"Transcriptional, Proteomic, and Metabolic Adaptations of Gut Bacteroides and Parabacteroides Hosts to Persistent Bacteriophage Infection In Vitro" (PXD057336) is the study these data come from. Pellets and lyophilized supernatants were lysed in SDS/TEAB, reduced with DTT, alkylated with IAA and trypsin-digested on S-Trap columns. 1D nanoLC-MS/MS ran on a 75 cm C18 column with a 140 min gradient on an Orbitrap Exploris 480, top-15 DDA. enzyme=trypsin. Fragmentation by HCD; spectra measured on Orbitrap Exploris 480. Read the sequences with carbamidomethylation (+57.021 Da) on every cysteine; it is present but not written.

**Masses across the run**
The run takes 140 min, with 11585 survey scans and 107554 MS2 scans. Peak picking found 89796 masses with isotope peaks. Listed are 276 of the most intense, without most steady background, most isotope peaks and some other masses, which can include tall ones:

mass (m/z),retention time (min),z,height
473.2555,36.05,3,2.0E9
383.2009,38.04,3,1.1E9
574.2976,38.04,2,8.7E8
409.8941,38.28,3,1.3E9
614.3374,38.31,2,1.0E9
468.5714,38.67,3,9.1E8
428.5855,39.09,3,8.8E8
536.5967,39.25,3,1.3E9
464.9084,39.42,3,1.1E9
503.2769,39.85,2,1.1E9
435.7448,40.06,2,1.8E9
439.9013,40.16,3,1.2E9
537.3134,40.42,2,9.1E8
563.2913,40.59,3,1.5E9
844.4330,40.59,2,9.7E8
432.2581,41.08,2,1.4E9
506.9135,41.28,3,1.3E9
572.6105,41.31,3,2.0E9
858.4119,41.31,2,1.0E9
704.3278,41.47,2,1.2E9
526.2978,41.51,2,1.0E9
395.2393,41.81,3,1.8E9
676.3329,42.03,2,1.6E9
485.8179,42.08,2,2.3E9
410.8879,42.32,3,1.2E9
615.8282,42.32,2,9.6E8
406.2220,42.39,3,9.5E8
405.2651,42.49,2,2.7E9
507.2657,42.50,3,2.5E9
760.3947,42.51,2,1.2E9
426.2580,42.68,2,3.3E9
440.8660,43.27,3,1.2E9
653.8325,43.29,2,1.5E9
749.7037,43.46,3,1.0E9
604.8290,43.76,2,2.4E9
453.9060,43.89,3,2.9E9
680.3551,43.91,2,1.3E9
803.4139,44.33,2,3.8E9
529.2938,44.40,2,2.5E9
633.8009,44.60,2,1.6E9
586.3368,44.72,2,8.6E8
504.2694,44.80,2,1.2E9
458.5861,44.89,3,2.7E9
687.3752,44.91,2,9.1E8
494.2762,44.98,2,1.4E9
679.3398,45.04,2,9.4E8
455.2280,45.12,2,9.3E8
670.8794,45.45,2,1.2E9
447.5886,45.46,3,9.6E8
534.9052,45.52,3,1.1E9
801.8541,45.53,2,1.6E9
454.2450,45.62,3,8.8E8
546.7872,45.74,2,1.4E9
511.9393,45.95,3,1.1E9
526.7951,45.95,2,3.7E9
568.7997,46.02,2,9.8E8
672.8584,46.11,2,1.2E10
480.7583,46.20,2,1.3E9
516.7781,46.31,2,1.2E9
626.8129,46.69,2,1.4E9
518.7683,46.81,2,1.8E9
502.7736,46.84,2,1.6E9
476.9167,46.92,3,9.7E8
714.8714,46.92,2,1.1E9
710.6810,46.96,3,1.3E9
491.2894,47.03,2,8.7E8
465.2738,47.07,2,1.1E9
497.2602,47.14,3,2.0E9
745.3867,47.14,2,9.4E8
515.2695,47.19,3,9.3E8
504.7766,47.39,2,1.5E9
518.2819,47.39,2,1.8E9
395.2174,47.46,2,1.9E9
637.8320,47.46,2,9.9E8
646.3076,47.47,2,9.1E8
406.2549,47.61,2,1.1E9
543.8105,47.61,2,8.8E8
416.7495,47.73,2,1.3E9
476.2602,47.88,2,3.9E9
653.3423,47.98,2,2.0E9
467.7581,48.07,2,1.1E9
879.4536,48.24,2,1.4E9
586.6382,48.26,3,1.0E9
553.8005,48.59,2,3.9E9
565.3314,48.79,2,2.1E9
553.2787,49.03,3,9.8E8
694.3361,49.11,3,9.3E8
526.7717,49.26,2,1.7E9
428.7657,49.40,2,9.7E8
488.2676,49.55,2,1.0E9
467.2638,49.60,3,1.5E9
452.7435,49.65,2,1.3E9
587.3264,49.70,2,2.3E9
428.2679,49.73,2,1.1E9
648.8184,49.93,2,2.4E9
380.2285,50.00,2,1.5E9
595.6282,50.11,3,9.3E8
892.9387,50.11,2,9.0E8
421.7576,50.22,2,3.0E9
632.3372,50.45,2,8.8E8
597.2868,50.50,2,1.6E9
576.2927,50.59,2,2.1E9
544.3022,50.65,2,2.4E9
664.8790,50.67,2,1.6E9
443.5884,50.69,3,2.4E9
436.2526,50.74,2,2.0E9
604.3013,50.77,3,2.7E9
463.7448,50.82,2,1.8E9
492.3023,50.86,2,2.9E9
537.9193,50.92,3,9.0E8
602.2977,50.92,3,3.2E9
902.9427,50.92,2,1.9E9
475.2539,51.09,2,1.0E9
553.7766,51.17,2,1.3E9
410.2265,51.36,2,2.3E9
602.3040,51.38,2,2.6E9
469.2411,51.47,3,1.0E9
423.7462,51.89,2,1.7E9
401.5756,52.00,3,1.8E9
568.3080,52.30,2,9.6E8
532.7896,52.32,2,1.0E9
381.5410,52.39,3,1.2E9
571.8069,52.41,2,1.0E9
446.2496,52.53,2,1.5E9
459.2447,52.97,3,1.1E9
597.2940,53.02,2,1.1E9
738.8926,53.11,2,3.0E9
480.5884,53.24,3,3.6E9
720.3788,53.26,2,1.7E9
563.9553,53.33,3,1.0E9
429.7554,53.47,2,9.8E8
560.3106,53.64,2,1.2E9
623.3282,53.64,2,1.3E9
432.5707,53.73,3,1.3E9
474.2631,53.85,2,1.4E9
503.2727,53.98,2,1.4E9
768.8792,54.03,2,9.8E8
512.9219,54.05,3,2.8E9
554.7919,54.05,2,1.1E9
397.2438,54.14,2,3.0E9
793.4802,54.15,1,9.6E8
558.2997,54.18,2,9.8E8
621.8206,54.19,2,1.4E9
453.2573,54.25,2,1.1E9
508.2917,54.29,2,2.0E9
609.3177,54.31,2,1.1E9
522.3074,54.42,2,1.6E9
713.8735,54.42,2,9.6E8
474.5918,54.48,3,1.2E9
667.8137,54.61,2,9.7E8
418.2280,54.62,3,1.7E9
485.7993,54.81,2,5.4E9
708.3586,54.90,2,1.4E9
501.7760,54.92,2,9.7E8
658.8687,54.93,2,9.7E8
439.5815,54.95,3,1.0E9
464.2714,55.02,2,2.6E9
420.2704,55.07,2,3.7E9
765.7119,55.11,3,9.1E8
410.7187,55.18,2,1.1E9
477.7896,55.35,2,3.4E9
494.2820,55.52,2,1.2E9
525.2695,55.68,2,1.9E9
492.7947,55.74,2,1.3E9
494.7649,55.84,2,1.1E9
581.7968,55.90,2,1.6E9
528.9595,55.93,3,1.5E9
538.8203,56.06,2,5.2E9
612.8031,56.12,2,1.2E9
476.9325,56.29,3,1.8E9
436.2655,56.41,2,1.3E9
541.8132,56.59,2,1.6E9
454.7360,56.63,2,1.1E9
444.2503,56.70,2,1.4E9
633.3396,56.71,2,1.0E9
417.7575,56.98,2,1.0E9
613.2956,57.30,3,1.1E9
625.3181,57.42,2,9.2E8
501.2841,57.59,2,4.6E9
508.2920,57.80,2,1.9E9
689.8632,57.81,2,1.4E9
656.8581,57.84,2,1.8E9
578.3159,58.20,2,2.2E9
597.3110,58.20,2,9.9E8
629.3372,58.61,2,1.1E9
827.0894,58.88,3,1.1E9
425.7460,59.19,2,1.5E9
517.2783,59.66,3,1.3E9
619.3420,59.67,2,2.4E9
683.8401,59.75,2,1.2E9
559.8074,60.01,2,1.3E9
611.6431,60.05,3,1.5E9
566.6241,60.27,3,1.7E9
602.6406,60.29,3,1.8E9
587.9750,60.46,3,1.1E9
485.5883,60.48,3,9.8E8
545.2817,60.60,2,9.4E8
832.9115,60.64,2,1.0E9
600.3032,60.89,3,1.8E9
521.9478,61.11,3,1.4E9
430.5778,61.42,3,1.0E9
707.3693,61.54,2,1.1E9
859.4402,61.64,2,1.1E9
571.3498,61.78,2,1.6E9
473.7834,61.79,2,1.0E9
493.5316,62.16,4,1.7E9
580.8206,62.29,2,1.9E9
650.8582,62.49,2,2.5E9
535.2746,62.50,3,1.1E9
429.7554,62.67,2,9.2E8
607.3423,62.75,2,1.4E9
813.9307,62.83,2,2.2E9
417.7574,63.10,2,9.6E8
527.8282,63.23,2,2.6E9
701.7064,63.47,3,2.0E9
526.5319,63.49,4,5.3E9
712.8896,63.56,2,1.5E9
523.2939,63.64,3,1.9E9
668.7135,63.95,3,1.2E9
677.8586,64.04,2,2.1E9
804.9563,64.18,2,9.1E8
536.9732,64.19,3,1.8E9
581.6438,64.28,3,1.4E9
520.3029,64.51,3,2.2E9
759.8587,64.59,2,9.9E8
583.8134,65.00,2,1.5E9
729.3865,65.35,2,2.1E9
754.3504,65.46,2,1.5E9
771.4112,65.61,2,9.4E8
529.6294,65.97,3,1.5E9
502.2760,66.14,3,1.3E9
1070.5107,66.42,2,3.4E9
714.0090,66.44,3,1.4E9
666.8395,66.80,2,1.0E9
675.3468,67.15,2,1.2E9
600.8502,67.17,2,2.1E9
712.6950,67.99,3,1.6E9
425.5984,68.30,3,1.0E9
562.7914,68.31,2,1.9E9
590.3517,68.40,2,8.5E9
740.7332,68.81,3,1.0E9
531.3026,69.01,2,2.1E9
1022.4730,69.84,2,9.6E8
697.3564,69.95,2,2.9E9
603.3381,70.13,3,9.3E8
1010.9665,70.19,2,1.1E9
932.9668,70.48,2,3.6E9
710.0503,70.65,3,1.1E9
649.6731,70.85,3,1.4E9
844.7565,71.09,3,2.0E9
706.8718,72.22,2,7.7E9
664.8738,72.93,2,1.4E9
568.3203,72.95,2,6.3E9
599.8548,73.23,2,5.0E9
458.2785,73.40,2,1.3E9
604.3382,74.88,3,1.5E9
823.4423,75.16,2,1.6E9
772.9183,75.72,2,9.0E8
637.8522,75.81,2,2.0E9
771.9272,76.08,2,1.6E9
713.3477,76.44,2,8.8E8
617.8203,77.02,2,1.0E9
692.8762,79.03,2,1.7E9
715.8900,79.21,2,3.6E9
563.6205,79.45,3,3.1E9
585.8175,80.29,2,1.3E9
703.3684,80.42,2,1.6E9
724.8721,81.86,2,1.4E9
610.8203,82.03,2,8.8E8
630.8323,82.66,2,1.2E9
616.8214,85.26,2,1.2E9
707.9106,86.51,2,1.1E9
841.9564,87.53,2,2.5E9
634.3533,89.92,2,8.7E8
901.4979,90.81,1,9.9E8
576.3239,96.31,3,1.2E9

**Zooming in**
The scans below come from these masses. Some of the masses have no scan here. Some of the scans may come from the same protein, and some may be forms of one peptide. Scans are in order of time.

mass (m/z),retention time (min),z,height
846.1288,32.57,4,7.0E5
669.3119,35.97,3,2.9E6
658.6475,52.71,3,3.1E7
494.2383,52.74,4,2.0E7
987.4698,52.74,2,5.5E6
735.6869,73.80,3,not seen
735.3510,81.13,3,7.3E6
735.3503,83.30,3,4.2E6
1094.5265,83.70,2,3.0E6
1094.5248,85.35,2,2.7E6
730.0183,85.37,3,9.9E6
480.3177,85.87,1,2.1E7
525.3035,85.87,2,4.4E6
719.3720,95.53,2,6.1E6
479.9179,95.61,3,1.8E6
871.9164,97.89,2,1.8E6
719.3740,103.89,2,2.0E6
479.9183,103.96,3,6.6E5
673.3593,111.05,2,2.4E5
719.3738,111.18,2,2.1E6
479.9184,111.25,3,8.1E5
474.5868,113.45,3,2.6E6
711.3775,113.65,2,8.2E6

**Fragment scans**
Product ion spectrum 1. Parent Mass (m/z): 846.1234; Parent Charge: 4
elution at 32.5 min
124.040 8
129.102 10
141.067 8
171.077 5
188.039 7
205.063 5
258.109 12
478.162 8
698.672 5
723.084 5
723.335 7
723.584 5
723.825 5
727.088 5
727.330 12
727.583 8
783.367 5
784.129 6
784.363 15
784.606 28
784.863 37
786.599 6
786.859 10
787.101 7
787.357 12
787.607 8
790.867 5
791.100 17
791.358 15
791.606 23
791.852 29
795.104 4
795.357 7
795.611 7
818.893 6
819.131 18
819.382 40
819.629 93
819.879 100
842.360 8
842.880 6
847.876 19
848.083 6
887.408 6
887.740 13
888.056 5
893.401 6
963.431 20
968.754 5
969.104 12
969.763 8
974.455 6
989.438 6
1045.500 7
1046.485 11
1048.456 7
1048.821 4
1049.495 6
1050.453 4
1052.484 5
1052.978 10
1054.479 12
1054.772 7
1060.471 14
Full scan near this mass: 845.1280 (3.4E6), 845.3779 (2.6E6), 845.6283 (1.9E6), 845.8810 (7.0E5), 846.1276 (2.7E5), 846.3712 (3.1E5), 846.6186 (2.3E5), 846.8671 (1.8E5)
Leading candidate: none found

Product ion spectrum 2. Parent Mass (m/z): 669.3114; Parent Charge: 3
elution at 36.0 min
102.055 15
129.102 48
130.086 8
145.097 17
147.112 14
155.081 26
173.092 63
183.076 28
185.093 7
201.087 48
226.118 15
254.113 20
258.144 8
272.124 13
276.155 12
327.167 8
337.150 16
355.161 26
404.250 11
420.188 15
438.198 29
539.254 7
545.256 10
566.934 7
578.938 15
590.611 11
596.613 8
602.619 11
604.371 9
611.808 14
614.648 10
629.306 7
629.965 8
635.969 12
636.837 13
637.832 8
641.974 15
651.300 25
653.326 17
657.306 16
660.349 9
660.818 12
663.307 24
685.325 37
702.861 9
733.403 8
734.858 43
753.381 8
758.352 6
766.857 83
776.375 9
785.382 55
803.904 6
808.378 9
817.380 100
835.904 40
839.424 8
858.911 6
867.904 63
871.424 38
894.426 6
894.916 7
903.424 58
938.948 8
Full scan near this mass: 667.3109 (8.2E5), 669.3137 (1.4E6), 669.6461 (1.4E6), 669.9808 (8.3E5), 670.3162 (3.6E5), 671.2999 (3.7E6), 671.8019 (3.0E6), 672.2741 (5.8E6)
Leading candidate: EAATTYM[Oxidation]REGM[Oxidation]ESIKEK (99%)
From: Peptidyl-prolyl cis-trans isomerase (EAJ06_00045, A0A4Q5HIP4, Bacteroides intestinalis)
Fragment annotation: 102.055 a1; 129.102 y1-H2O; 130.086 y1-NH3; 147.112 y1; 173.092 a2; 183.076 b2-H2O; 201.087 b2; 254.113 b3-H2O; 258.144 y2-H2O; 272.124 b3; 276.155 y2; 355.161 b4-H2O; 404.250 y3; 578.938 y14^3+; 602.619 y15^3+; 604.371 y5; 611.808 y10^2+; 653.326 y11-CH4SO^2+; 663.307 precursor-H2O^3+; 685.325 y11^2+; 733.403 y6; 734.858 y12-CH4SO^2+; 766.857 y12^2+; 785.382 y13-CH4SO^2+; 808.378 y13-H2O^2+; 817.380 y13^2+; 835.904 y14-CH4SO^2+; 867.904 y14^2+; 871.424 y15-CH4SO^2+; 894.426 y15-H2O^2+; 894.916 y15-NH3^2+; 903.424 y15^2+; 938.948 y16^2+

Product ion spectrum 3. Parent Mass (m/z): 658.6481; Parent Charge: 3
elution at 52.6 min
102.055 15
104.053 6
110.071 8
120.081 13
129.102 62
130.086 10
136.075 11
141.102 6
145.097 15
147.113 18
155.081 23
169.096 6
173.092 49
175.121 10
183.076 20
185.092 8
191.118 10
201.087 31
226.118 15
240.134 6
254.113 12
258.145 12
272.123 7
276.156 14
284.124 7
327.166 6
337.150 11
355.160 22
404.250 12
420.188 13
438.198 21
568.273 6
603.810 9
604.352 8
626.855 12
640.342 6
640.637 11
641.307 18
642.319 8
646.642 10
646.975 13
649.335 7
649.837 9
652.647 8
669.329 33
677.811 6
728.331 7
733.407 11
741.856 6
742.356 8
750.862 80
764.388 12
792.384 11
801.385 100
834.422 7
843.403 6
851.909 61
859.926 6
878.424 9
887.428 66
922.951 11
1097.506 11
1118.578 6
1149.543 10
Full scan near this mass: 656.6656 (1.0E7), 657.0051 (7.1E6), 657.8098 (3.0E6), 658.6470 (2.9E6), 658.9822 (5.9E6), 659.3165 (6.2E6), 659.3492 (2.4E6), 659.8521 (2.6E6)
Against scan 2, the neutral mass is about 31.99 Da lighter. The peaks in common include scan 2's b2, b3, y1, y2, y3 and y6. Shifted by that mass, divided by the ion's charge: that scan's y11^2+ to 669.329, y12^2+ to 750.862, y13^2+ to 801.385, y14^2+ to 851.909, y14^3+ to 568.273.
Leading candidate: EAATTYMREGMESIKEK (99%)
From: Peptidyl-prolyl cis-trans isomerase (EAJ06_00045, A0A4Q5HIP4, Bacteroides intestinalis)
Fragment annotation: 102.055 a1; 104.053 Imm-M; 129.102 y1-H2O; 130.086 y1-NH3; 136.075 Imm-Y; 147.113 y1; 173.092 a2; 183.076 b2-H2O; 201.087 b2; 254.113 b3-H2O; 258.145 y2-H2O; 272.123 b3; 276.156 y2; 355.160 b4-H2O; 404.250 y3; 568.273 y14^3+; 603.810 y10^2+; 652.647 precursor-H2O^3+; 669.329 y11^2+; 733.407 y6; 741.856 y12-H2O^2+; 742.356 y12-H2O^2+ isotope; 750.862 y12^2+; 792.384 y13-H2O^2+; 801.385 y13^2+; 843.403 y14-NH3^2+; 851.909 y14^2+; 878.424 y15-H2O^2+; 887.428 y15^2+; 922.951 y16^2+

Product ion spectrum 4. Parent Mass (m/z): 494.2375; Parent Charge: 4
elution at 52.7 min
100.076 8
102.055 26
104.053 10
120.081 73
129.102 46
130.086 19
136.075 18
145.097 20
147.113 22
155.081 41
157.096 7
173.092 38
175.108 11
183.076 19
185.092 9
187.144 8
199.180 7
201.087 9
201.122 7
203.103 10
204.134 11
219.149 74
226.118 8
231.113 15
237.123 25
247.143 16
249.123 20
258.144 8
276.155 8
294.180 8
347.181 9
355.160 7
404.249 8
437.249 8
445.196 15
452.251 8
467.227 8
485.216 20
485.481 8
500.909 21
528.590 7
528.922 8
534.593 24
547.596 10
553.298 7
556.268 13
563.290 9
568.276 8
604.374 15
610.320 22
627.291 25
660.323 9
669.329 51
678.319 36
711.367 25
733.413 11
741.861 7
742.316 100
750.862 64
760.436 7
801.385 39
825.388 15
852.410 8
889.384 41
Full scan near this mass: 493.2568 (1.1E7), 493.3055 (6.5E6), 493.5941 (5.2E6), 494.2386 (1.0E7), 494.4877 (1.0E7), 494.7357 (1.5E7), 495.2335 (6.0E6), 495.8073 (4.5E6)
The same neutral mass as scan 3, at another charge and at about the same time. Recurring here: that scan's y1, y2, y3, y6, y11^2+, y12^2+, y13^2+ and y14^3+.
Leading candidate: EAATTYMREGMESIKEK (99%)
From: Peptidyl-prolyl cis-trans isomerase (EAJ06_00045, A0A4Q5HIP4, Bacteroides intestinalis)
Fragment annotation: 102.055 a1; 104.053 Imm-M; 129.102 y1-H2O; 130.086 y1-NH3; 136.075 Imm-Y; 147.113 y1; 173.092 a2; 183.076 b2-H2O; 201.087 b2; 258.144 y2-H2O; 276.155 y2; 355.160 b4-H2O; 404.249 y3; 500.909 y12^3+; 534.593 y13^3+; 568.276 y14^3+; 660.323 y11-H2O^2+; 669.329 y11^2+; 733.413 y6; 741.861 y12-H2O^2+; 750.862 y12^2+; 801.385 y13^2+
Likely interfering peptide: EFTGTFTGK, charge 2, m/z 494.24; its peaks: 204.134 y2; 452.251 y4; 553.298 y5; 610.320 y6; 711.367 y7

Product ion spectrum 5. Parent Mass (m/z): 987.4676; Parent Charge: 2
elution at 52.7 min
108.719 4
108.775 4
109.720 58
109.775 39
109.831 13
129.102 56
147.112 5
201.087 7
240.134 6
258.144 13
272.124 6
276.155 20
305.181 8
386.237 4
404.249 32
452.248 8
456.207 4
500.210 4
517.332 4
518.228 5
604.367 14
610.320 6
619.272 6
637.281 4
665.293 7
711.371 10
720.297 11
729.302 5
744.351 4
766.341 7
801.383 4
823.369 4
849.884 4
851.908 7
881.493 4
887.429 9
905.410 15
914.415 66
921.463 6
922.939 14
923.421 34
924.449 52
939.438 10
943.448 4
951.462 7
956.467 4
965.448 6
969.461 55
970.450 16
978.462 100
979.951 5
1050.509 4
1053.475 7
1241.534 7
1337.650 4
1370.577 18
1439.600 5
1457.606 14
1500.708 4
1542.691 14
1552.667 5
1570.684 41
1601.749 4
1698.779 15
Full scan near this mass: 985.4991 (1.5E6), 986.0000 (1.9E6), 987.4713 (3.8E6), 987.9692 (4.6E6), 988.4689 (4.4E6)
Same neutral mass as scan 4, in a different charge state and at about the same time. Shared peaks include that scan's b2, y1, y2, y3 and y13^2+.
Leading candidate: EAATTYMREGMESIKEK (99%)
From: Peptidyl-prolyl cis-trans isomerase (EAJ06_00045, A0A4Q5HIP4, Bacteroides intestinalis)
Fragment annotation: 129.102 y1-H2O; 147.112 y1; 201.087 b2; 258.144 y2-H2O; 272.124 b3; 276.155 y2; 386.237 y3-H2O; 404.249 y3; 456.207 b5-H2O; 517.332 y4; 518.228 b9-H2O^2+; 604.367 y5; 619.272 b6-H2O; 637.281 b6; 720.297 b13-H2O^2+; 729.302 b13^2+; 801.383 y13^2+; 849.884 b15^2+; 851.908 y14^2+; 887.429 y15^2+; 905.410 b16-H2O^2+; 914.415 b16^2+; 921.463 y8; 922.939 y16^2+; 978.462 precursor-H2O^2+; 1050.509 y9; 1053.475 b9; 1241.534 b11; 1337.650 y11; 1370.577 b12; 1439.600 b13-H2O; 1457.606 b13; 1500.708 y12; 1542.691 a14; 1552.667 b14-H2O; 1570.684 b14; 1601.749 y13; 1698.779 b15

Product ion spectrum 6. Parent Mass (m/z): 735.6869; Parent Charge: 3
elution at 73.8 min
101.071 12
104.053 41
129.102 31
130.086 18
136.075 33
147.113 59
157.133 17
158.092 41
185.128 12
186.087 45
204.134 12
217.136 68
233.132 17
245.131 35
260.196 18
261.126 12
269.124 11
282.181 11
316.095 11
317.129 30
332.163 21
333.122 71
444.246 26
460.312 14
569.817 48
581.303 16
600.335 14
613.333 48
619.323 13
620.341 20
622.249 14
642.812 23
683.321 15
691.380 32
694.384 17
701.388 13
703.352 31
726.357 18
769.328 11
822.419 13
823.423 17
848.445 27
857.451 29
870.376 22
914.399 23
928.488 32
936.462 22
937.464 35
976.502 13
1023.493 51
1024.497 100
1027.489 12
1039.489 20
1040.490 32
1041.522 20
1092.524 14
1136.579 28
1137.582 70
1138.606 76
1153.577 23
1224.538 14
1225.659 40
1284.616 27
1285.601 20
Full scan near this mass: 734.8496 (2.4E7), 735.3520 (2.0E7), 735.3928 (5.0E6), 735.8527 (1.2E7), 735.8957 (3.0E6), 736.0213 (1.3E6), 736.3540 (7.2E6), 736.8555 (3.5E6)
Leading candidate: TSEKDLAYMTGM[Oxidation]QIGQMVGK isolated at M+1 (30%); TSEKDLAYM[Oxidation]TGMQIGQMVGK isolated at M+1 (5%)
From: Peptidyl-prolyl cis-trans isomerase (EAJ06_00045, A0A4Q5HIP4, Bacteroides intestinalis), if the peptide is right
Fragment annotation for the leading candidate: 101.071 Imm-Q; 104.053 Imm-M; 129.102 y1-H2O; 130.086 y1-NH3; 136.075 Imm-Y; 147.113 y1; 204.134 y2; 619.323 y6; 1039.489 b9; 1040.490 b9 isotope

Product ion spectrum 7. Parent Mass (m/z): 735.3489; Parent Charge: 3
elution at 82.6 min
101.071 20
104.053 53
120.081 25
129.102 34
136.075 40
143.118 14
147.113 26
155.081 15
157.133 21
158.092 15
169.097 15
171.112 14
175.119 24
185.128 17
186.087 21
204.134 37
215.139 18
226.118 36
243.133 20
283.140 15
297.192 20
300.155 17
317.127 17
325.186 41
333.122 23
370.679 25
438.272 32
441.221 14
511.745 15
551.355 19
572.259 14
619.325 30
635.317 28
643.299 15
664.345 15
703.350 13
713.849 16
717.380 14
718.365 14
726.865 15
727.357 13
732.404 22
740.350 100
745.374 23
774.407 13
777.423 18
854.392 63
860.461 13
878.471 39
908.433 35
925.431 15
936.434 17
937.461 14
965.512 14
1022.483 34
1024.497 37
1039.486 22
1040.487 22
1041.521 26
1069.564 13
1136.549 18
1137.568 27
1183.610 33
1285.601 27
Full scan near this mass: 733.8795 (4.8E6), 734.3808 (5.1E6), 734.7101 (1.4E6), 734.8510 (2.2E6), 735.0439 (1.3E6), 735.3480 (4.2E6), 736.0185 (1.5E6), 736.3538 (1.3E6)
Leading candidate: TSEKDLAYMTGM[Oxidation]QIGQMVGK (75%); TSEKDLAYM[Oxidation]TGMQIGQMVGK (10%)
From: Peptidyl-prolyl cis-trans isomerase (EAJ06_00045, A0A4Q5HIP4, Bacteroides intestinalis)
Fragment annotation for the leading candidate: 101.071 Imm-Q; 104.053 Imm-M; 129.102 y1-H2O; 136.075 Imm-Y; 147.113 y1; 204.134 y2; 300.155 internal DLA; 317.127 internal GQM; 333.122 internal GM[Oxidation]Q; 619.325 y6; 717.380 a7; 727.357 b7-H2O; 732.404 y7; 745.374 b7; 860.461 y8; 908.433 b8; 1039.486 b9; 1040.487 b9 isotope

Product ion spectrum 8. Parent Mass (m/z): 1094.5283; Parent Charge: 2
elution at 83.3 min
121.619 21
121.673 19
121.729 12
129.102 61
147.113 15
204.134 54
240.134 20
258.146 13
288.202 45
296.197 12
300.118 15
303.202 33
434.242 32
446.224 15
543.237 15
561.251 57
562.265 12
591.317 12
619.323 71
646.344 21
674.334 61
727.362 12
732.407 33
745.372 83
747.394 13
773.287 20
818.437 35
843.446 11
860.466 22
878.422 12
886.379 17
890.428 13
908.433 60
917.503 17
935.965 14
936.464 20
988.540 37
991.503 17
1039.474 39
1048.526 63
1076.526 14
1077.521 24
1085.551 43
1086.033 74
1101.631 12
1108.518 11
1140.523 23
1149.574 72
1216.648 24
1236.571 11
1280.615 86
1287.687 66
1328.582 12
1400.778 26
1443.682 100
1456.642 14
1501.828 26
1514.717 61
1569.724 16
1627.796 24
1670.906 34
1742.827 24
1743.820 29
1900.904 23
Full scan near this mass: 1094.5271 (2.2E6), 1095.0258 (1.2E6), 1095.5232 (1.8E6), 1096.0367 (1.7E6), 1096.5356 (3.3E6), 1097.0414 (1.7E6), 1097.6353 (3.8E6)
Leading candidate: TSEKDLAYMTGMQIGQMVGK (99%)
From: Peptidyl-prolyl cis-trans isomerase (EAJ06_00045, A0A4Q5HIP4, Bacteroides intestinalis)
Fragment annotation: 129.102 y1-H2O; 147.113 y1; 204.134 y2; 240.134 internal EK-H2O; 258.146 internal EK; 300.118 b3-H2O; 303.202 y3; 434.242 y4; 446.224 b4; 543.237 b5-H2O; 561.251 b5; 619.323 y6; 646.344 a6; 674.334 b6; 727.362 b7-H2O; 732.407 y7; 745.372 b7; 860.466 y8; 890.428 b8-H2O; 908.433 b8; 935.965 y17^2+; 936.464 y17^2+ isotope; 991.503 y9; 1039.474 b9; 1048.526 y10; 1140.523 b10; 1149.574 y11; 1280.615 y12; 1328.582 b12; 1443.682 y13; 1456.642 b13; 1514.717 y14; 1569.724 b14; 1627.796 y15; 1742.827 y16; 1743.820 y16 isotope

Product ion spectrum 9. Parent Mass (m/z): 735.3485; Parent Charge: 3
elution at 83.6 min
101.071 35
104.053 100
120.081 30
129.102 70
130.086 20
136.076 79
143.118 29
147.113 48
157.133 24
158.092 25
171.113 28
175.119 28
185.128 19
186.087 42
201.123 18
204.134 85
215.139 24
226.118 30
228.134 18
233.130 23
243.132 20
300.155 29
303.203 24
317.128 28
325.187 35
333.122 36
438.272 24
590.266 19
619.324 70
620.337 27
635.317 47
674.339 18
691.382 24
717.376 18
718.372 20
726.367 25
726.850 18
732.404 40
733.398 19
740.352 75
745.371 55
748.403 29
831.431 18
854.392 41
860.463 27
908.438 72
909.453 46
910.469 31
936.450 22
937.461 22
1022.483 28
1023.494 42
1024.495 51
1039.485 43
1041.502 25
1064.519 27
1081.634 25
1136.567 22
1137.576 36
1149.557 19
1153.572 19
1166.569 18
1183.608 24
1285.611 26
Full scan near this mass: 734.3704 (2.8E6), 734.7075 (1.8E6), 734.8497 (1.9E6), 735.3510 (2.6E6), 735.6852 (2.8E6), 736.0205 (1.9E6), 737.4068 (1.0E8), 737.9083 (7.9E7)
Compared with scan 8, this peptide measures about 15.98 Da heavier. Recurring here: scan 8's b8, b9, y1, y2, y3, y6, y7 and y8. Shifted by that mass: scan 8's y10 to 1064.519.
Leading candidate: TSEKDLAYMTGM[Oxidation]QIGQMVGK (95%)
From: Peptidyl-prolyl cis-trans isomerase (EAJ06_00045, A0A4Q5HIP4, Bacteroides intestinalis)
Fragment annotation: 101.071 Imm-Q; 104.053 Imm-M; 129.102 y1-H2O; 130.086 y1-NH3; 136.076 Imm-Y; 147.113 y1; 204.134 y2; 300.155 internal DLA; 303.203 y3; 317.128 internal GQM; 333.122 internal GM[Oxidation]Q; 590.266 b11-H2O^2+; 619.324 y6; 674.339 b6; 717.376 a7; 732.404 y7; 745.371 b7; 860.463 y8; 908.438 b8; 1039.485 b9; 1064.519 y10

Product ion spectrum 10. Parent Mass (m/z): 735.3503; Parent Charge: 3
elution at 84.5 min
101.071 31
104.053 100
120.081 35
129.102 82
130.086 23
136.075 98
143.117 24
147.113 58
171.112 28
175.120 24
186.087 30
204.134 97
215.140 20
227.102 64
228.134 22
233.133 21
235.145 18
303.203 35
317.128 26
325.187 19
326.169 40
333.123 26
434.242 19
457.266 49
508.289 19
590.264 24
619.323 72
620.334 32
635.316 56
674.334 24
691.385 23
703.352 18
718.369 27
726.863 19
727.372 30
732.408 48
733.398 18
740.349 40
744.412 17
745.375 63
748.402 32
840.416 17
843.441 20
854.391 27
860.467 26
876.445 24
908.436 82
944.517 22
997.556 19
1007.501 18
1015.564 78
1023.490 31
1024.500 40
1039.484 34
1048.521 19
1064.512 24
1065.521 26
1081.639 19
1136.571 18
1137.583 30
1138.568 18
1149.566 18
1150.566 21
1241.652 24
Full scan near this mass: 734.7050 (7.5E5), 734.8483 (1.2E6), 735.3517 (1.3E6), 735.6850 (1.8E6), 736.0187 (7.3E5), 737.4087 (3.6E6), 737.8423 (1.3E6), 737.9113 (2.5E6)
Same precursor as scan 9. Shared peaks include scan 9's b8, b9, y1, y2, y3, y6, y7 and y8.
Leading candidate: TSEKDLAYMTGM[Oxidation]QIGQMVGK (55%); TSEKDLAYM[Oxidation]TGMQIGQMVGK (40%)
From: Peptidyl-prolyl cis-trans isomerase (EAJ06_00045, A0A4Q5HIP4, Bacteroides intestinalis)
Fragment annotation for the leading candidate: 101.071 Imm-Q; 104.053 Imm-M; 129.102 y1-H2O; 130.086 y1-NH3; 136.075 Imm-Y; 143.117 internal IG-CO; 147.113 y1; 171.112 internal IG; 186.087 internal GQ; 204.134 y2; 303.203 y3; 317.128 internal GQM; 333.123 internal GM[Oxidation]Q; 434.242 y4; 619.323 y6; 674.334 b6; 732.408 y7; 745.375 b7; 843.441 y8-NH3; 860.467 y8; 908.436 b8; 1007.501 y9; 1039.484 b9

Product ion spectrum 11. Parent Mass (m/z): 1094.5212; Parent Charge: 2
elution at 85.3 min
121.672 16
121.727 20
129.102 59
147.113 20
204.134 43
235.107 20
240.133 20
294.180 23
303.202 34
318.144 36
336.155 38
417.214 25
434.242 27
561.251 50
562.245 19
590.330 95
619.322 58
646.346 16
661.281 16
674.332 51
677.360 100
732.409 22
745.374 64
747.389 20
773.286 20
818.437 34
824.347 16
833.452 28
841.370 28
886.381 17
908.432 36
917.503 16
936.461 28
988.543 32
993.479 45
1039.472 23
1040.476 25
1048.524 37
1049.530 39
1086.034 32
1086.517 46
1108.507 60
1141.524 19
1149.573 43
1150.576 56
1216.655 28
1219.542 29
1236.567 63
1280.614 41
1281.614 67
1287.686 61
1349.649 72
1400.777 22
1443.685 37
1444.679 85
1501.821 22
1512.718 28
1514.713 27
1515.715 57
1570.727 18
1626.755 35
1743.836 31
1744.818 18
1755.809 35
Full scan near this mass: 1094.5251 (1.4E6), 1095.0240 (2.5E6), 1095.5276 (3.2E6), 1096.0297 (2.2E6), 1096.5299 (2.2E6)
The same precursor as scan 8, but 2 min later. Shared peaks include that scan's y4, y6, y7, y10, y11, y12, y13 and y14.
Leading candidate: TSEKDLAYMTGMQIGQMVGK (99%)
From: Peptidyl-prolyl cis-trans isomerase (EAJ06_00045, A0A4Q5HIP4, Bacteroides intestinalis)
Fragment annotation: 129.102 y1-H2O; 147.113 y1; 204.134 y2; 303.202 y3; 417.214 y4-NH3; 434.242 y4; 561.251 b5; 562.245 b10-NH3^2+; 619.322 y6; 674.332 b6; 732.409 y7; 745.374 b7; 908.432 b8; 1039.472 b9; 1040.476 b9 isotope; 1048.524 y10; 1049.530 y10 isotope; 1149.573 y11; 1150.576 y11 isotope; 1280.614 y12; 1443.685 y13; 1514.713 y14; 1626.755 b15
Likely interfering peptide: AYTVENYLQDCGVSPAQFK, charge 2, m/z 1095.51; its peaks: 235.107 b2; 294.180 y2; 336.155 b3; 590.330 y5; 677.360 y6; 833.452 y8; 841.370 b7; 993.479 y9; 1108.507 y10; 1236.567 y11; 1349.649 y12; 1512.718 y13

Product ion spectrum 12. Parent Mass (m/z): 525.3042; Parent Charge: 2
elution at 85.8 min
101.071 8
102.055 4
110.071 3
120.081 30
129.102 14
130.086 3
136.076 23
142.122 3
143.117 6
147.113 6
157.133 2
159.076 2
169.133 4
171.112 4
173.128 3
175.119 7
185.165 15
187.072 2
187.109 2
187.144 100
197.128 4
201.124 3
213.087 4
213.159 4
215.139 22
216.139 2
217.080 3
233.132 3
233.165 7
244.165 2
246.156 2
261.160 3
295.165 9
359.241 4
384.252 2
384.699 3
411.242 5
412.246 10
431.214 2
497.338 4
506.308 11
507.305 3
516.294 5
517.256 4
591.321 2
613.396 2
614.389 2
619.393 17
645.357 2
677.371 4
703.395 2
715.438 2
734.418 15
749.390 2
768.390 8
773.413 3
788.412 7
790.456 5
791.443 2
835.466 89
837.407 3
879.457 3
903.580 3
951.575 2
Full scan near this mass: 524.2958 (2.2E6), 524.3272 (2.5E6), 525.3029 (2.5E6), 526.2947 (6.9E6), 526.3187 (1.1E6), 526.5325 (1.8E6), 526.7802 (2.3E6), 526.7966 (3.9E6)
Leading candidate: TITDLFLAR (99%)
From: Fic family protein (DWW10_00235, A0A412YL68, Bacteroides intestinalis)
Fragment annotation: 120.081 Imm-F; 175.119 y1; 187.144 a2; 197.128 b2-H2O; 215.139 b2; 217.080 internal TD; 233.165 internal LF-CO; 246.156 y2; 261.160 internal LF; 359.241 y3; 431.214 b4; 506.308 y4; 516.294 precursor-H2O^2+; 619.393 y5; 734.418 y6; 835.466 y7

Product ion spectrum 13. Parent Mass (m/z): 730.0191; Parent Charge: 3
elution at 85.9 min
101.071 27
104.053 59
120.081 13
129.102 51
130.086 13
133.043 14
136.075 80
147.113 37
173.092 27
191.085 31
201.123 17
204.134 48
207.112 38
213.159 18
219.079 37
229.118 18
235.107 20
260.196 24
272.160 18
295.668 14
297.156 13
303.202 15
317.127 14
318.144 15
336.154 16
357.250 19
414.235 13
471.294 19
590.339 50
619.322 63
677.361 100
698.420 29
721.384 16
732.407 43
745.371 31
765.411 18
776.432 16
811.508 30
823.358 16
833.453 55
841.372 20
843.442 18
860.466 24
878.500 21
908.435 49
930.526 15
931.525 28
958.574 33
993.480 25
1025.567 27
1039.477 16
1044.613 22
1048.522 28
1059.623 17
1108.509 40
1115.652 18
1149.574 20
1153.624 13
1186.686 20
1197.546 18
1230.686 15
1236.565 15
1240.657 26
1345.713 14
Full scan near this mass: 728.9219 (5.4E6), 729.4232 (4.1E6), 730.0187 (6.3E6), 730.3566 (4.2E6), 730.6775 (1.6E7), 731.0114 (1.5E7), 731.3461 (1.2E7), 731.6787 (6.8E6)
The same neutral mass as scan 8, in a different charge state, but 3 min later. The peaks in common include that scan's y1, y2, y3, y6, y7, y8, y10 and y11.
Leading candidate: TSEKDLAYMTGMQIGQMVGK (99%)
From: Peptidyl-prolyl cis-trans isomerase (EAJ06_00045, A0A4Q5HIP4, Bacteroides intestinalis)
Fragment annotation: 101.071 Imm-Q; 104.053 Imm-M; 129.102 y1-H2O; 130.086 y1-NH3; 136.075 Imm-Y; 147.113 y1; 204.134 y2; 303.202 y3; 317.127 internal GMQ; 619.322 y6; 732.407 y7; 745.371 b7; 843.442 y8-NH3; 860.466 y8; 908.435 b8; 1039.477 b9; 1048.522 y10; 1149.574 y11; 1197.546 b11
Likely interfering peptide: AYTVENYLQDCGVSPAQFK, charge 3, m/z 730.68; its peaks: 235.107 b2; 336.154 b3; 677.361 y6; 776.432 y7; 833.453 y8; 841.372 b7; 993.480 y9; 1108.509 y10; 1236.565 y11

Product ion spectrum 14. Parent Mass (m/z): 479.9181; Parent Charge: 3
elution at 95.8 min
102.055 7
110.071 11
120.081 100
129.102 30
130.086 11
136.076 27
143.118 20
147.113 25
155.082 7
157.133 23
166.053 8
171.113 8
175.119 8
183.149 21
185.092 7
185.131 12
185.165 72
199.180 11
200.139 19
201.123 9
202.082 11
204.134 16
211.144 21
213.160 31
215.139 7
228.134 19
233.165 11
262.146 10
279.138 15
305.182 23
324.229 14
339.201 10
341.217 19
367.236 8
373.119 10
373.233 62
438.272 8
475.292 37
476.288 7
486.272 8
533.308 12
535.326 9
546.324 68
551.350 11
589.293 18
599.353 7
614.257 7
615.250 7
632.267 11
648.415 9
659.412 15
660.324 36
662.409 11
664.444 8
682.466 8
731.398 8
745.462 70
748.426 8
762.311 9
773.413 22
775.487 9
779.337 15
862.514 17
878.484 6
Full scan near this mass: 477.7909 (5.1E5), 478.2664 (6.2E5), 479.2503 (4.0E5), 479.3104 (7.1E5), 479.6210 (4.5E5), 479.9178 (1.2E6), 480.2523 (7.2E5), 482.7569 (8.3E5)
Leading candidate: ENM[Oxidation]LAGFIAGITGK (99%)
From: Peptidyl-prolyl cis-trans isomerase (EAJ06_00045, A0A4Q5HIP4, Bacteroides intestinalis)
Fragment annotation: 102.055 a1; 120.081 Imm-F; 129.102 y1-H2O; 130.086 y1-NH3; 147.113 y1; 201.123 y4-NH3^2+; 204.134 y2; 305.182 y3; 373.119 b3-H2O; 475.292 y5; 546.324 y6; 614.257 b6-H2O; 615.250 b6-NH3; 632.267 b6; 659.412 y7; 762.311 b7-NH3; 779.337 b7
Likely interfering peptide: NLLPLIIANGGVDK, charge 3, m/z 479.62; its peaks: 228.134 b2; 341.217 b3; 438.272 b4; 589.293 y6; 773.413 y8

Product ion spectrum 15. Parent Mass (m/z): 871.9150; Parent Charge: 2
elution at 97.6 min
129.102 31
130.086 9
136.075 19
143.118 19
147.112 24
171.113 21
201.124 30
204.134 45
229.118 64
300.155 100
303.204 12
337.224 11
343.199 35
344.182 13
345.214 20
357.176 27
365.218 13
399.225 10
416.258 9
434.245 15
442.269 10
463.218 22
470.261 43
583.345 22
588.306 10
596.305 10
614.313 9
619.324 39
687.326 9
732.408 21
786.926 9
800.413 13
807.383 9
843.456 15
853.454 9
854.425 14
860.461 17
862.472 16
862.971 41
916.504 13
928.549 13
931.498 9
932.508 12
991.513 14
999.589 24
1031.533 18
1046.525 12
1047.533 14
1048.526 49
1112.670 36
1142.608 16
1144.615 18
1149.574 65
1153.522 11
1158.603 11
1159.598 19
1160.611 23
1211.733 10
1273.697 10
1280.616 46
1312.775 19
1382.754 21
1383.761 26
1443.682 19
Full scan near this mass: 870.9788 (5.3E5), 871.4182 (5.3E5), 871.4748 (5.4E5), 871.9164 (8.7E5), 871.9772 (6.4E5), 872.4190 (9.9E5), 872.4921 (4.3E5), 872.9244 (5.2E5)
Against scan 11, the neutral mass is about 445.21 Da lighter. The peaks in common include that scan's y3, y4, y6, y7, y10, y11, y12 and y13. Shifted by that mass: scan 11's b6 to 229.118 (b2 here), b7 to 300.155 (b3 here), b8 to 463.218 (b4 here).
Leading candidate: DLAYMTGMQIGQMVGK (99%)
From: Peptidyl-prolyl cis-trans isomerase (EAJ06_00045, A0A4Q5HIP4, Bacteroides intestinalis)
Fragment annotation: 129.102 y1-H2O; 130.086 y1-NH3; 136.075 Imm-Y; 143.118 internal IG-CO; 147.112 y1; 171.113 internal IG; 201.124 a2; 204.134 y2; 229.118 b2; 300.155 b3; 303.204 y3; 434.245 y4; 463.218 b4; 619.324 y6; 732.408 y7; 860.461 y8; 991.513 y9; 1048.526 y10; 1149.574 y11; 1280.616 y12; 1443.682 y13

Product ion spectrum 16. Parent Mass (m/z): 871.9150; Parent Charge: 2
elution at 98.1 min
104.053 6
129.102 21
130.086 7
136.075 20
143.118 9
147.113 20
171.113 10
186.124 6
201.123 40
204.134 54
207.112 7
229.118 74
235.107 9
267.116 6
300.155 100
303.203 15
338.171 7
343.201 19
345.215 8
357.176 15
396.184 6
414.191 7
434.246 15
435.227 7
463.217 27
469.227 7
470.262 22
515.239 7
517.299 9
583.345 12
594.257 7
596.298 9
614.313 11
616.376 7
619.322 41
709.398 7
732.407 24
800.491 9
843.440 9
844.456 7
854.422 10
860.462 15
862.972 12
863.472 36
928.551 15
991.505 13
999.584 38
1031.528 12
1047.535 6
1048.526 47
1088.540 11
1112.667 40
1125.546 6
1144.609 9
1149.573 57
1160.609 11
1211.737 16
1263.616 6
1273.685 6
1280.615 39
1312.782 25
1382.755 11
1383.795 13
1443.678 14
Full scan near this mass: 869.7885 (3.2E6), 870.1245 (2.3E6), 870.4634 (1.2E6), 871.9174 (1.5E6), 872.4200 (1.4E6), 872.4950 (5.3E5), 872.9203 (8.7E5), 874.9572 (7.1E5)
The same precursor as scan 15 and at about the same time. Recurring here: scan 15's y6, y7, y8, y9, y10, y11, y12 and y13.
Leading candidate: DLAYMTGMQIGQMVGK (99%)
From: Peptidyl-prolyl cis-trans isomerase (EAJ06_00045, A0A4Q5HIP4, Bacteroides intestinalis)
Fragment annotation: 104.053 Imm-M; 129.102 y1-H2O; 130.086 y1-NH3; 136.075 Imm-Y; 143.118 internal IG-CO; 147.113 y1; 171.113 internal IG; 186.124 y2-H2O; 201.123 a2; 204.134 y2; 207.112 internal AY-CO; 229.118 b2; 235.107 internal AY; 300.155 b3; 303.203 y3; 434.246 y4; 463.217 b4; 594.257 b5; 619.322 y6; 732.407 y7; 843.440 y8-NH3; 860.462 y8; 991.505 y9; 1048.526 y10; 1149.573 y11; 1280.615 y12; 1443.678 y13

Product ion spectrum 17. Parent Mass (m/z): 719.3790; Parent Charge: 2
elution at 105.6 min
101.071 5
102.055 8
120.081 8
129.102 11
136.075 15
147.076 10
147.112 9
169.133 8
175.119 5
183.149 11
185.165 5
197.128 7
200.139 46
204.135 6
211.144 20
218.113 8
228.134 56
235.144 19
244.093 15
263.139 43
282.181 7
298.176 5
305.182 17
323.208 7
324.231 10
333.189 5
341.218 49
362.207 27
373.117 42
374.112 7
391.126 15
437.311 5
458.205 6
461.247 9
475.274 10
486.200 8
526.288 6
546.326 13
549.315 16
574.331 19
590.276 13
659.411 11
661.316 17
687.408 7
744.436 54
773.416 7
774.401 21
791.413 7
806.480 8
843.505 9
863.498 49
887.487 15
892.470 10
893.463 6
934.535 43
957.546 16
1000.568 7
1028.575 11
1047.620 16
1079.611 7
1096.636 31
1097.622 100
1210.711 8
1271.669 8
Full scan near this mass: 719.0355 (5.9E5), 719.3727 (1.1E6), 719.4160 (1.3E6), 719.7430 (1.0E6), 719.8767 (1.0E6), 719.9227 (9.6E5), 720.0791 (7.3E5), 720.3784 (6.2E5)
Same neutral mass as scan 14, in a different charge state, but 10 min later. Shared peaks include scan 14's y1, y2, y3, y6 and y7.
Leading candidate: ENM[Oxidation]LAGFIAGITGK (90%)
From: Peptidyl-prolyl cis-trans isomerase (EAJ06_00045, A0A4Q5HIP4, Bacteroides intestinalis)
Fragment annotation: 102.055 a1; 120.081 Imm-F; 129.102 y1-H2O; 147.112 y1; 204.135 y2; 244.093 b2; 305.182 y3; 373.117 b3-H2O; 391.126 b3; 486.200 b4-H2O; 546.326 y6; 659.411 y7; 806.480 y8; 863.498 y9; 934.535 y10; 1047.620 y11
Likely interfering peptide: VYVLPVTIDQANVGILQSAR, charge 3, m/z 719.41; its peaks: 175.119 y1; 263.139 b2; 333.189 y3; 362.207 b3; 461.247 y4; 574.331 y5; 744.436 y7; 843.505 y8; 957.546 y9; 1000.568 b9; 1271.669 y12

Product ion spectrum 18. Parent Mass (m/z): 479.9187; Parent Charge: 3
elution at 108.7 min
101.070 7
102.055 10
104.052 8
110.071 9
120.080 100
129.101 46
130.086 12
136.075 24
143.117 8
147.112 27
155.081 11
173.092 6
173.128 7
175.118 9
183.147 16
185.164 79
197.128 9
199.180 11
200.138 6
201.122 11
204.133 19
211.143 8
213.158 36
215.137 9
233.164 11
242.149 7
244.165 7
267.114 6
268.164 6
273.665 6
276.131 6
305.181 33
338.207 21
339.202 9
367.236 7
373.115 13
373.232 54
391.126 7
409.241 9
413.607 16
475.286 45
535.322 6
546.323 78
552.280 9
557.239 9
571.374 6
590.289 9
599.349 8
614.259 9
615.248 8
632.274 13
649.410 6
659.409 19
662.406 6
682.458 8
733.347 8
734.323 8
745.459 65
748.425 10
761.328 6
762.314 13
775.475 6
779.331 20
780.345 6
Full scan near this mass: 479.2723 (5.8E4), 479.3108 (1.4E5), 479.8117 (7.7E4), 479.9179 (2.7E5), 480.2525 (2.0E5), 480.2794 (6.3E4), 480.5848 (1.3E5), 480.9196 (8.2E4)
Same precursor as scan 14, but 13 min later. Shared peaks include scan 14's b6, b7, y1, y2, y3, y5, y6 and y7.
Leading candidate: ENM[Oxidation]LAGFIAGITGK (99%)
From: Peptidyl-prolyl cis-trans isomerase (EAJ06_00045, A0A4Q5HIP4, Bacteroides intestinalis)
Fragment annotation: 102.055 a1; 104.052 Imm-M; 120.080 Imm-F; 129.101 y1-H2O; 130.086 y1-NH3; 147.112 y1; 197.128 internal IT-H2O; 201.122 y4-NH3^2+; 204.133 y2; 215.137 internal IT; 242.149 internal LAG; 273.665 y6^2+; 276.131 internal AGF; 305.181 y3; 373.115 b3-H2O; 391.126 b3; 475.286 y5; 546.323 y6; 557.239 b5-H2O; 614.259 b6-H2O; 615.248 b6-NH3; 632.274 b6; 659.409 y7; 761.328 b7-H2O; 762.314 b7-NH3; 779.331 b7

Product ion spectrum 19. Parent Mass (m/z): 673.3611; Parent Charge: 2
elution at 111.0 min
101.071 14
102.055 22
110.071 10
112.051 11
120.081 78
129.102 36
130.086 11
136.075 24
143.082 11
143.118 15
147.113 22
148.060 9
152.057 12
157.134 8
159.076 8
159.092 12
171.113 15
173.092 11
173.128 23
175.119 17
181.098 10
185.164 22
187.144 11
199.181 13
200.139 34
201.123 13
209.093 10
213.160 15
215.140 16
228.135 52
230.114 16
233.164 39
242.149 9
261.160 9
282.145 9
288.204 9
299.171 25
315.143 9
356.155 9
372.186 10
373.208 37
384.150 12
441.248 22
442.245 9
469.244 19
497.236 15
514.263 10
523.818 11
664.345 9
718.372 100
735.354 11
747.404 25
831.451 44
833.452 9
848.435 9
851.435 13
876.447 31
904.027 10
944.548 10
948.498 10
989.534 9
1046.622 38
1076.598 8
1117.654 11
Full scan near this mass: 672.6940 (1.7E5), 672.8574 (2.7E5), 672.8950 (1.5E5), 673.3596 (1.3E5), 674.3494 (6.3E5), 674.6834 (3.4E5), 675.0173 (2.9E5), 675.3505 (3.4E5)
Leading candidate: no reliable match

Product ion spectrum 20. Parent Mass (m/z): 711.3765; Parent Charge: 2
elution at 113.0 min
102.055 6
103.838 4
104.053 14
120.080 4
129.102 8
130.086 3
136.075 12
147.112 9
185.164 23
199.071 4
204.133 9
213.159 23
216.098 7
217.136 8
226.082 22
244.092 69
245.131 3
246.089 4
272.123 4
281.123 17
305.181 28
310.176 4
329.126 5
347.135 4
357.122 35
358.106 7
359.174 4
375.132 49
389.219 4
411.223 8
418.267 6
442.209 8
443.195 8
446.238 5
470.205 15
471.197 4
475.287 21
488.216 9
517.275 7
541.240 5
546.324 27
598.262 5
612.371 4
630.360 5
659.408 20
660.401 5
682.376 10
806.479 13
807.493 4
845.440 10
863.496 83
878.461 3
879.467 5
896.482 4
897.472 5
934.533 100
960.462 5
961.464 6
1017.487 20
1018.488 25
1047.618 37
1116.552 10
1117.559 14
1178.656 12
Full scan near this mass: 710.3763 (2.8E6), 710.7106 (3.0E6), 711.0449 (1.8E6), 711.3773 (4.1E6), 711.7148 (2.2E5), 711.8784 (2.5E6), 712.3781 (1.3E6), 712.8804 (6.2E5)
Relative to scan 14, this peptide measures about 15.99 Da lighter. Shared peaks include scan 14's y1, y2, y3, y5, y6 and y7.
Leading candidate: ENMLAGFIAGITGK (99%)
From: Peptidyl-prolyl cis-trans isomerase (EAJ06_00045, A0A4Q5HIP4, Bacteroides intestinalis)
Fragment annotation: 102.055 a1; 104.053 Imm-M; 120.080 Imm-F; 129.102 y1-H2O; 130.086 y1-NH3; 147.112 y1; 204.133 y2; 216.098 a2; 217.136 internal ML-CO; 226.082 b2-H2O; 244.092 b2; 245.131 internal ML; 246.089 internal NM; 305.181 y3; 347.135 a3; 357.122 b3-H2O; 358.106 b3-NH3; 359.174 internal NML; 375.132 b3; 389.219 internal LAGF; 418.267 y4; 470.205 b4-H2O; 475.287 y5; 488.216 b4; 541.240 b5-H2O; 546.324 y6; 598.262 b6-H2O; 659.408 y7; 806.479 y8; 863.496 y9; 934.533 y10; 1047.618 y11; 1117.559 b11; 1178.656 y12
Likely interfering peptide: IVISQANSTVVGDYGTITYK, charge 3, m/z 710.38; its peaks: 213.159 b2; 310.176 y2; 411.223 y3; 612.371 b6; 682.376 y6; 845.440 y7; 960.462 y8; 1017.487 y9; 1116.552 y10

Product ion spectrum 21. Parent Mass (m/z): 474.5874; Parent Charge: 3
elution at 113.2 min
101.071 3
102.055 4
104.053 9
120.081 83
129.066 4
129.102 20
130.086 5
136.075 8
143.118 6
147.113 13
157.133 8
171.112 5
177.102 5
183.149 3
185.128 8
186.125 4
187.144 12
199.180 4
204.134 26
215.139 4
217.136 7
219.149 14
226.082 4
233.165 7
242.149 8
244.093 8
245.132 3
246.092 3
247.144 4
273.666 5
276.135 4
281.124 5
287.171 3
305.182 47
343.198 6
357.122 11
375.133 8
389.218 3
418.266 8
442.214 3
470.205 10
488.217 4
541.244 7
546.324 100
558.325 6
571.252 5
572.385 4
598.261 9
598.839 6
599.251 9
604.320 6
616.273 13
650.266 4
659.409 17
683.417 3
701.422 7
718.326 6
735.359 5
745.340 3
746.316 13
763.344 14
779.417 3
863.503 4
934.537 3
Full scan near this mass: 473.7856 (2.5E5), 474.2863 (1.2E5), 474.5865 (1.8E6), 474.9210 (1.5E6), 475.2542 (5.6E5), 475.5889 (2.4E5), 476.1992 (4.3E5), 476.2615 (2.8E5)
Same neutral mass as scan 20, at another charge and at about the same time. Recurring here: scan 20's y1, y2, y3, y4, y6, y7, y9 and y10.
Leading candidate: ENMLAGFIAGITGK (99%)
From: Peptidyl-prolyl cis-trans isomerase (EAJ06_00045, A0A4Q5HIP4, Bacteroides intestinalis)
Fragment annotation: 101.071 internal AG-CO; 102.055 a1; 104.053 Imm-M; 120.081 Imm-F; 129.066 internal AG; 129.102 y1-H2O; 130.086 y1-NH3; 143.118 internal GI-CO; 147.113 y1; 157.133 internal LA-CO; 171.112 internal GI; 185.128 internal LA; 186.125 y2-H2O; 187.144 internal IT-CO; 204.134 y2; 215.139 internal IT; 217.136 internal ML-CO; 226.082 b2-H2O; 242.149 internal LAG; 244.093 b2; 245.132 internal ML; 246.092 internal NM; 273.666 y6^2+; 276.135 internal AGF; 287.171 y3-H2O; 305.182 y3; 343.198 internal AGIT; 357.122 b3-H2O; 375.133 b3; 389.218 internal LAGF; 418.266 y4; 470.205 b4-H2O; 488.217 b4; 541.244 b5-H2O; 546.324 y6; 598.261 b6-H2O; 599.251 b6-NH3; 616.273 b6; 659.409 y7; 745.340 b7-H2O; 746.316 b7-NH3; 763.344 b7; 863.503 y9; 934.537 y10

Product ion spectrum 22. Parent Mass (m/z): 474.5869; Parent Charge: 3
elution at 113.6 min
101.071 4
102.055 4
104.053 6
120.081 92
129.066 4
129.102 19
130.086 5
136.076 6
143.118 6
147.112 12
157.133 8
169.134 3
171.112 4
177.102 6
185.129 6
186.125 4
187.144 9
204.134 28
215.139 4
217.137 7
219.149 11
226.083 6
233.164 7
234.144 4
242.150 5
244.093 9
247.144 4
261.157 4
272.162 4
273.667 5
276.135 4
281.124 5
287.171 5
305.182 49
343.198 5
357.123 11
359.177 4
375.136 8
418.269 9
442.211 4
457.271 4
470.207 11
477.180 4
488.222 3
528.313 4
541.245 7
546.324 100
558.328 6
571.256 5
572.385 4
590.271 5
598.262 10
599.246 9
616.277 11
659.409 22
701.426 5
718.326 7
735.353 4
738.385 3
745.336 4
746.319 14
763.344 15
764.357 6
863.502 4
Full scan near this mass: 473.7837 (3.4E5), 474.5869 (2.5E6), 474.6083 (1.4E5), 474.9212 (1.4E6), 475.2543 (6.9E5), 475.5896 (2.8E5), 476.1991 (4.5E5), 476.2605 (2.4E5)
Same neutral mass as scan 20, in a different charge state. The peaks in common include that scan's b4, y1, y2, y3, y4, y6, y7 and y9.
Leading candidate: ENMLAGFIAGITGK (99%)
From: Peptidyl-prolyl cis-trans isomerase (EAJ06_00045, A0A4Q5HIP4, Bacteroides intestinalis)
Fragment annotation: 101.071 internal AG-CO; 102.055 a1; 104.053 Imm-M; 120.081 Imm-F; 129.066 internal AG; 129.102 y1-H2O; 130.086 y1-NH3; 143.118 internal GI-CO; 147.112 y1; 157.133 internal LA-CO; 171.112 internal GI; 185.129 internal LA; 186.125 y2-H2O; 187.144 internal IT-CO; 204.134 y2; 215.139 internal IT; 226.083 b2-H2O; 242.150 internal LAG; 244.093 b2; 272.162 internal GIT; 273.667 y6^2+; 276.135 internal AGF; 287.171 y3-H2O; 305.182 y3; 343.198 internal AGIT; 357.123 b3-H2O; 359.177 internal NML; 375.136 b3; 418.269 y4; 457.271 y5-H2O; 470.207 b4-H2O; 488.222 b4; 528.313 y6-H2O; 541.245 b5-H2O; 546.324 y6; 598.262 b6-H2O; 599.246 b6-NH3; 616.277 b6; 659.409 y7; 735.353 a7; 745.336 b7-H2O; 746.319 b7-NH3; 763.344 b7; 863.502 y9

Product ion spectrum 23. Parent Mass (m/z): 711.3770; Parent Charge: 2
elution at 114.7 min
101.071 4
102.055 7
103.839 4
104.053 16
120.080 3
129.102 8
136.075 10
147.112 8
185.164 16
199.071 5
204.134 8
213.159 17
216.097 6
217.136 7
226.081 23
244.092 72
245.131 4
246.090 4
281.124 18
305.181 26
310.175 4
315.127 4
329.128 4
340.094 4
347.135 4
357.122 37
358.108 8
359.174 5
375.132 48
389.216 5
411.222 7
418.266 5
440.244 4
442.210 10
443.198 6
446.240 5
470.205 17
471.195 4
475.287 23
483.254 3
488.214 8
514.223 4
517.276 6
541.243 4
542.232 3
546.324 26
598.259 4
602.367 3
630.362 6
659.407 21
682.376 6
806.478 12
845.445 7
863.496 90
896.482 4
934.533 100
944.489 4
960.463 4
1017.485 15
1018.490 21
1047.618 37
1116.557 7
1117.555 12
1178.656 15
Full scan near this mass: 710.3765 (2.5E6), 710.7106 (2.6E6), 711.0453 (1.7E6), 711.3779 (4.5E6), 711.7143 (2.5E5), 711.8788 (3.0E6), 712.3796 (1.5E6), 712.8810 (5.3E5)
The same neutral mass as scan 22, at another charge. Shared peaks include that scan's b4, y1, y2, y3, y4, y6, y7 and y9.
Leading candidate: ENMLAGFIAGITGK (99%)
From: Peptidyl-prolyl cis-trans isomerase (EAJ06_00045, A0A4Q5HIP4, Bacteroides intestinalis)
Fragment annotation: 102.055 a1; 104.053 Imm-M; 120.080 Imm-F; 129.102 y1-H2O; 147.112 y1; 204.134 y2; 216.097 a2; 217.136 internal ML-CO; 226.081 b2-H2O; 244.092 b2; 245.131 internal ML; 246.090 internal NM; 305.181 y3; 347.135 a3; 357.122 b3-H2O; 358.108 b3-NH3; 359.174 internal NML; 375.132 b3; 389.216 internal LAGF; 418.266 y4; 470.205 b4-H2O; 475.287 y5; 488.214 b4; 541.243 b5-H2O; 542.232 b5-NH3; 546.324 y6; 598.259 b6-H2O; 659.407 y7; 806.478 y8; 863.496 y9; 934.533 y10; 1047.618 y11; 1178.656 y12
Likely interfering peptide: IVISQANSTVVGDYGTITYK, charge 3, m/z 710.38; its peaks: 213.159 b2; 310.175 y2; 411.222 y3; 682.376 y6; 960.463 y8; 1017.485 y9; 1116.557 y10

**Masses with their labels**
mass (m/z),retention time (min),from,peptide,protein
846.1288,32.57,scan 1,unknown,-
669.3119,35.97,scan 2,EAATTYM[Oxidation]REGM[Oxidation]ESIKEK,Peptidyl-prolyl cis-trans isomerase (A0A4Q5HIP4)
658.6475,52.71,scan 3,EAATTYMREGMESIKEK,Peptidyl-prolyl cis-trans isomerase (A0A4Q5HIP4)
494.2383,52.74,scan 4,EAATTYMREGMESIKEK,Peptidyl-prolyl cis-trans isomerase (A0A4Q5HIP4)
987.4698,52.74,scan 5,EAATTYMREGMESIKEK,Peptidyl-prolyl cis-trans isomerase (A0A4Q5HIP4)
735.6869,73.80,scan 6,TSEKDLAYMTGM[Oxidation]QIGQMVGK isolated at M+1 (only a guess),"Peptidyl-prolyl cis-trans isomerase (A0A4Q5HIP4), if the peptide is right"
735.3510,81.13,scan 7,TSEKDLAYMTGM[Oxidation]QIGQMVGK (site uncertain),Peptidyl-prolyl cis-trans isomerase (A0A4Q5HIP4)
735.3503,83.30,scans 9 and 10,TSEKDLAYMTGM[Oxidation]QIGQMVGK,Peptidyl-prolyl cis-trans isomerase (A0A4Q5HIP4)
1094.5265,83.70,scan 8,TSEKDLAYMTGMQIGQMVGK,Peptidyl-prolyl cis-trans isomerase (A0A4Q5HIP4)
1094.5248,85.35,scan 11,TSEKDLAYMTGMQIGQMVGK,Peptidyl-prolyl cis-trans isomerase (A0A4Q5HIP4)
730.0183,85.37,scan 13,TSEKDLAYMTGMQIGQMVGK,Peptidyl-prolyl cis-trans isomerase (A0A4Q5HIP4)
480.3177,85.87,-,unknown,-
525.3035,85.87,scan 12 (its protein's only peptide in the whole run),TITDLFLAR,Fic family protein (A0A412YL68) (rests on one peptide)
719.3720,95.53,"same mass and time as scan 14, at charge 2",ENM[Oxidation]LAGFIAGITGK,Peptidyl-prolyl cis-trans isomerase (A0A4Q5HIP4)
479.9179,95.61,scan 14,ENM[Oxidation]LAGFIAGITGK,Peptidyl-prolyl cis-trans isomerase (A0A4Q5HIP4)
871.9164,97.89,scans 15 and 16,DLAYMTGMQIGQMVGK,Peptidyl-prolyl cis-trans isomerase (A0A4Q5HIP4)
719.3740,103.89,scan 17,ENM[Oxidation]LAGFIAGITGK,Peptidyl-prolyl cis-trans isomerase (A0A4Q5HIP4)
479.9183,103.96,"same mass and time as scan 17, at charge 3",ENM[Oxidation]LAGFIAGITGK,Peptidyl-prolyl cis-trans isomerase (A0A4Q5HIP4)
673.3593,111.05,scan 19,unknown,-
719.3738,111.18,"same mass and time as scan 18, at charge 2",ENM[Oxidation]LAGFIAGITGK,Peptidyl-prolyl cis-trans isomerase (A0A4Q5HIP4)
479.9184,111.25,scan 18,ENM[Oxidation]LAGFIAGITGK,Peptidyl-prolyl cis-trans isomerase (A0A4Q5HIP4)
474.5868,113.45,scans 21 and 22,ENMLAGFIAGITGK,Peptidyl-prolyl cis-trans isomerase (A0A4Q5HIP4)
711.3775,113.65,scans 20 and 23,ENMLAGFIAGITGK,Peptidyl-prolyl cis-trans isomerase (A0A4Q5HIP4)

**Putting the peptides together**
- Scans 2, 3, 4, 5, 7, 8, 9, 10, 11, 13, 14, 15, 16, 17, 18, 20, 21, 22 and 23: 4 peptides of Peptidyl-prolyl cis-trans isomerase (EAJ06_00045, A0A4Q5HIP4, Bacteroides intestinalis). These scans cover residues 75-94, 116-129 and 136-152 of its 288 residues. Scan 6 may belong here too.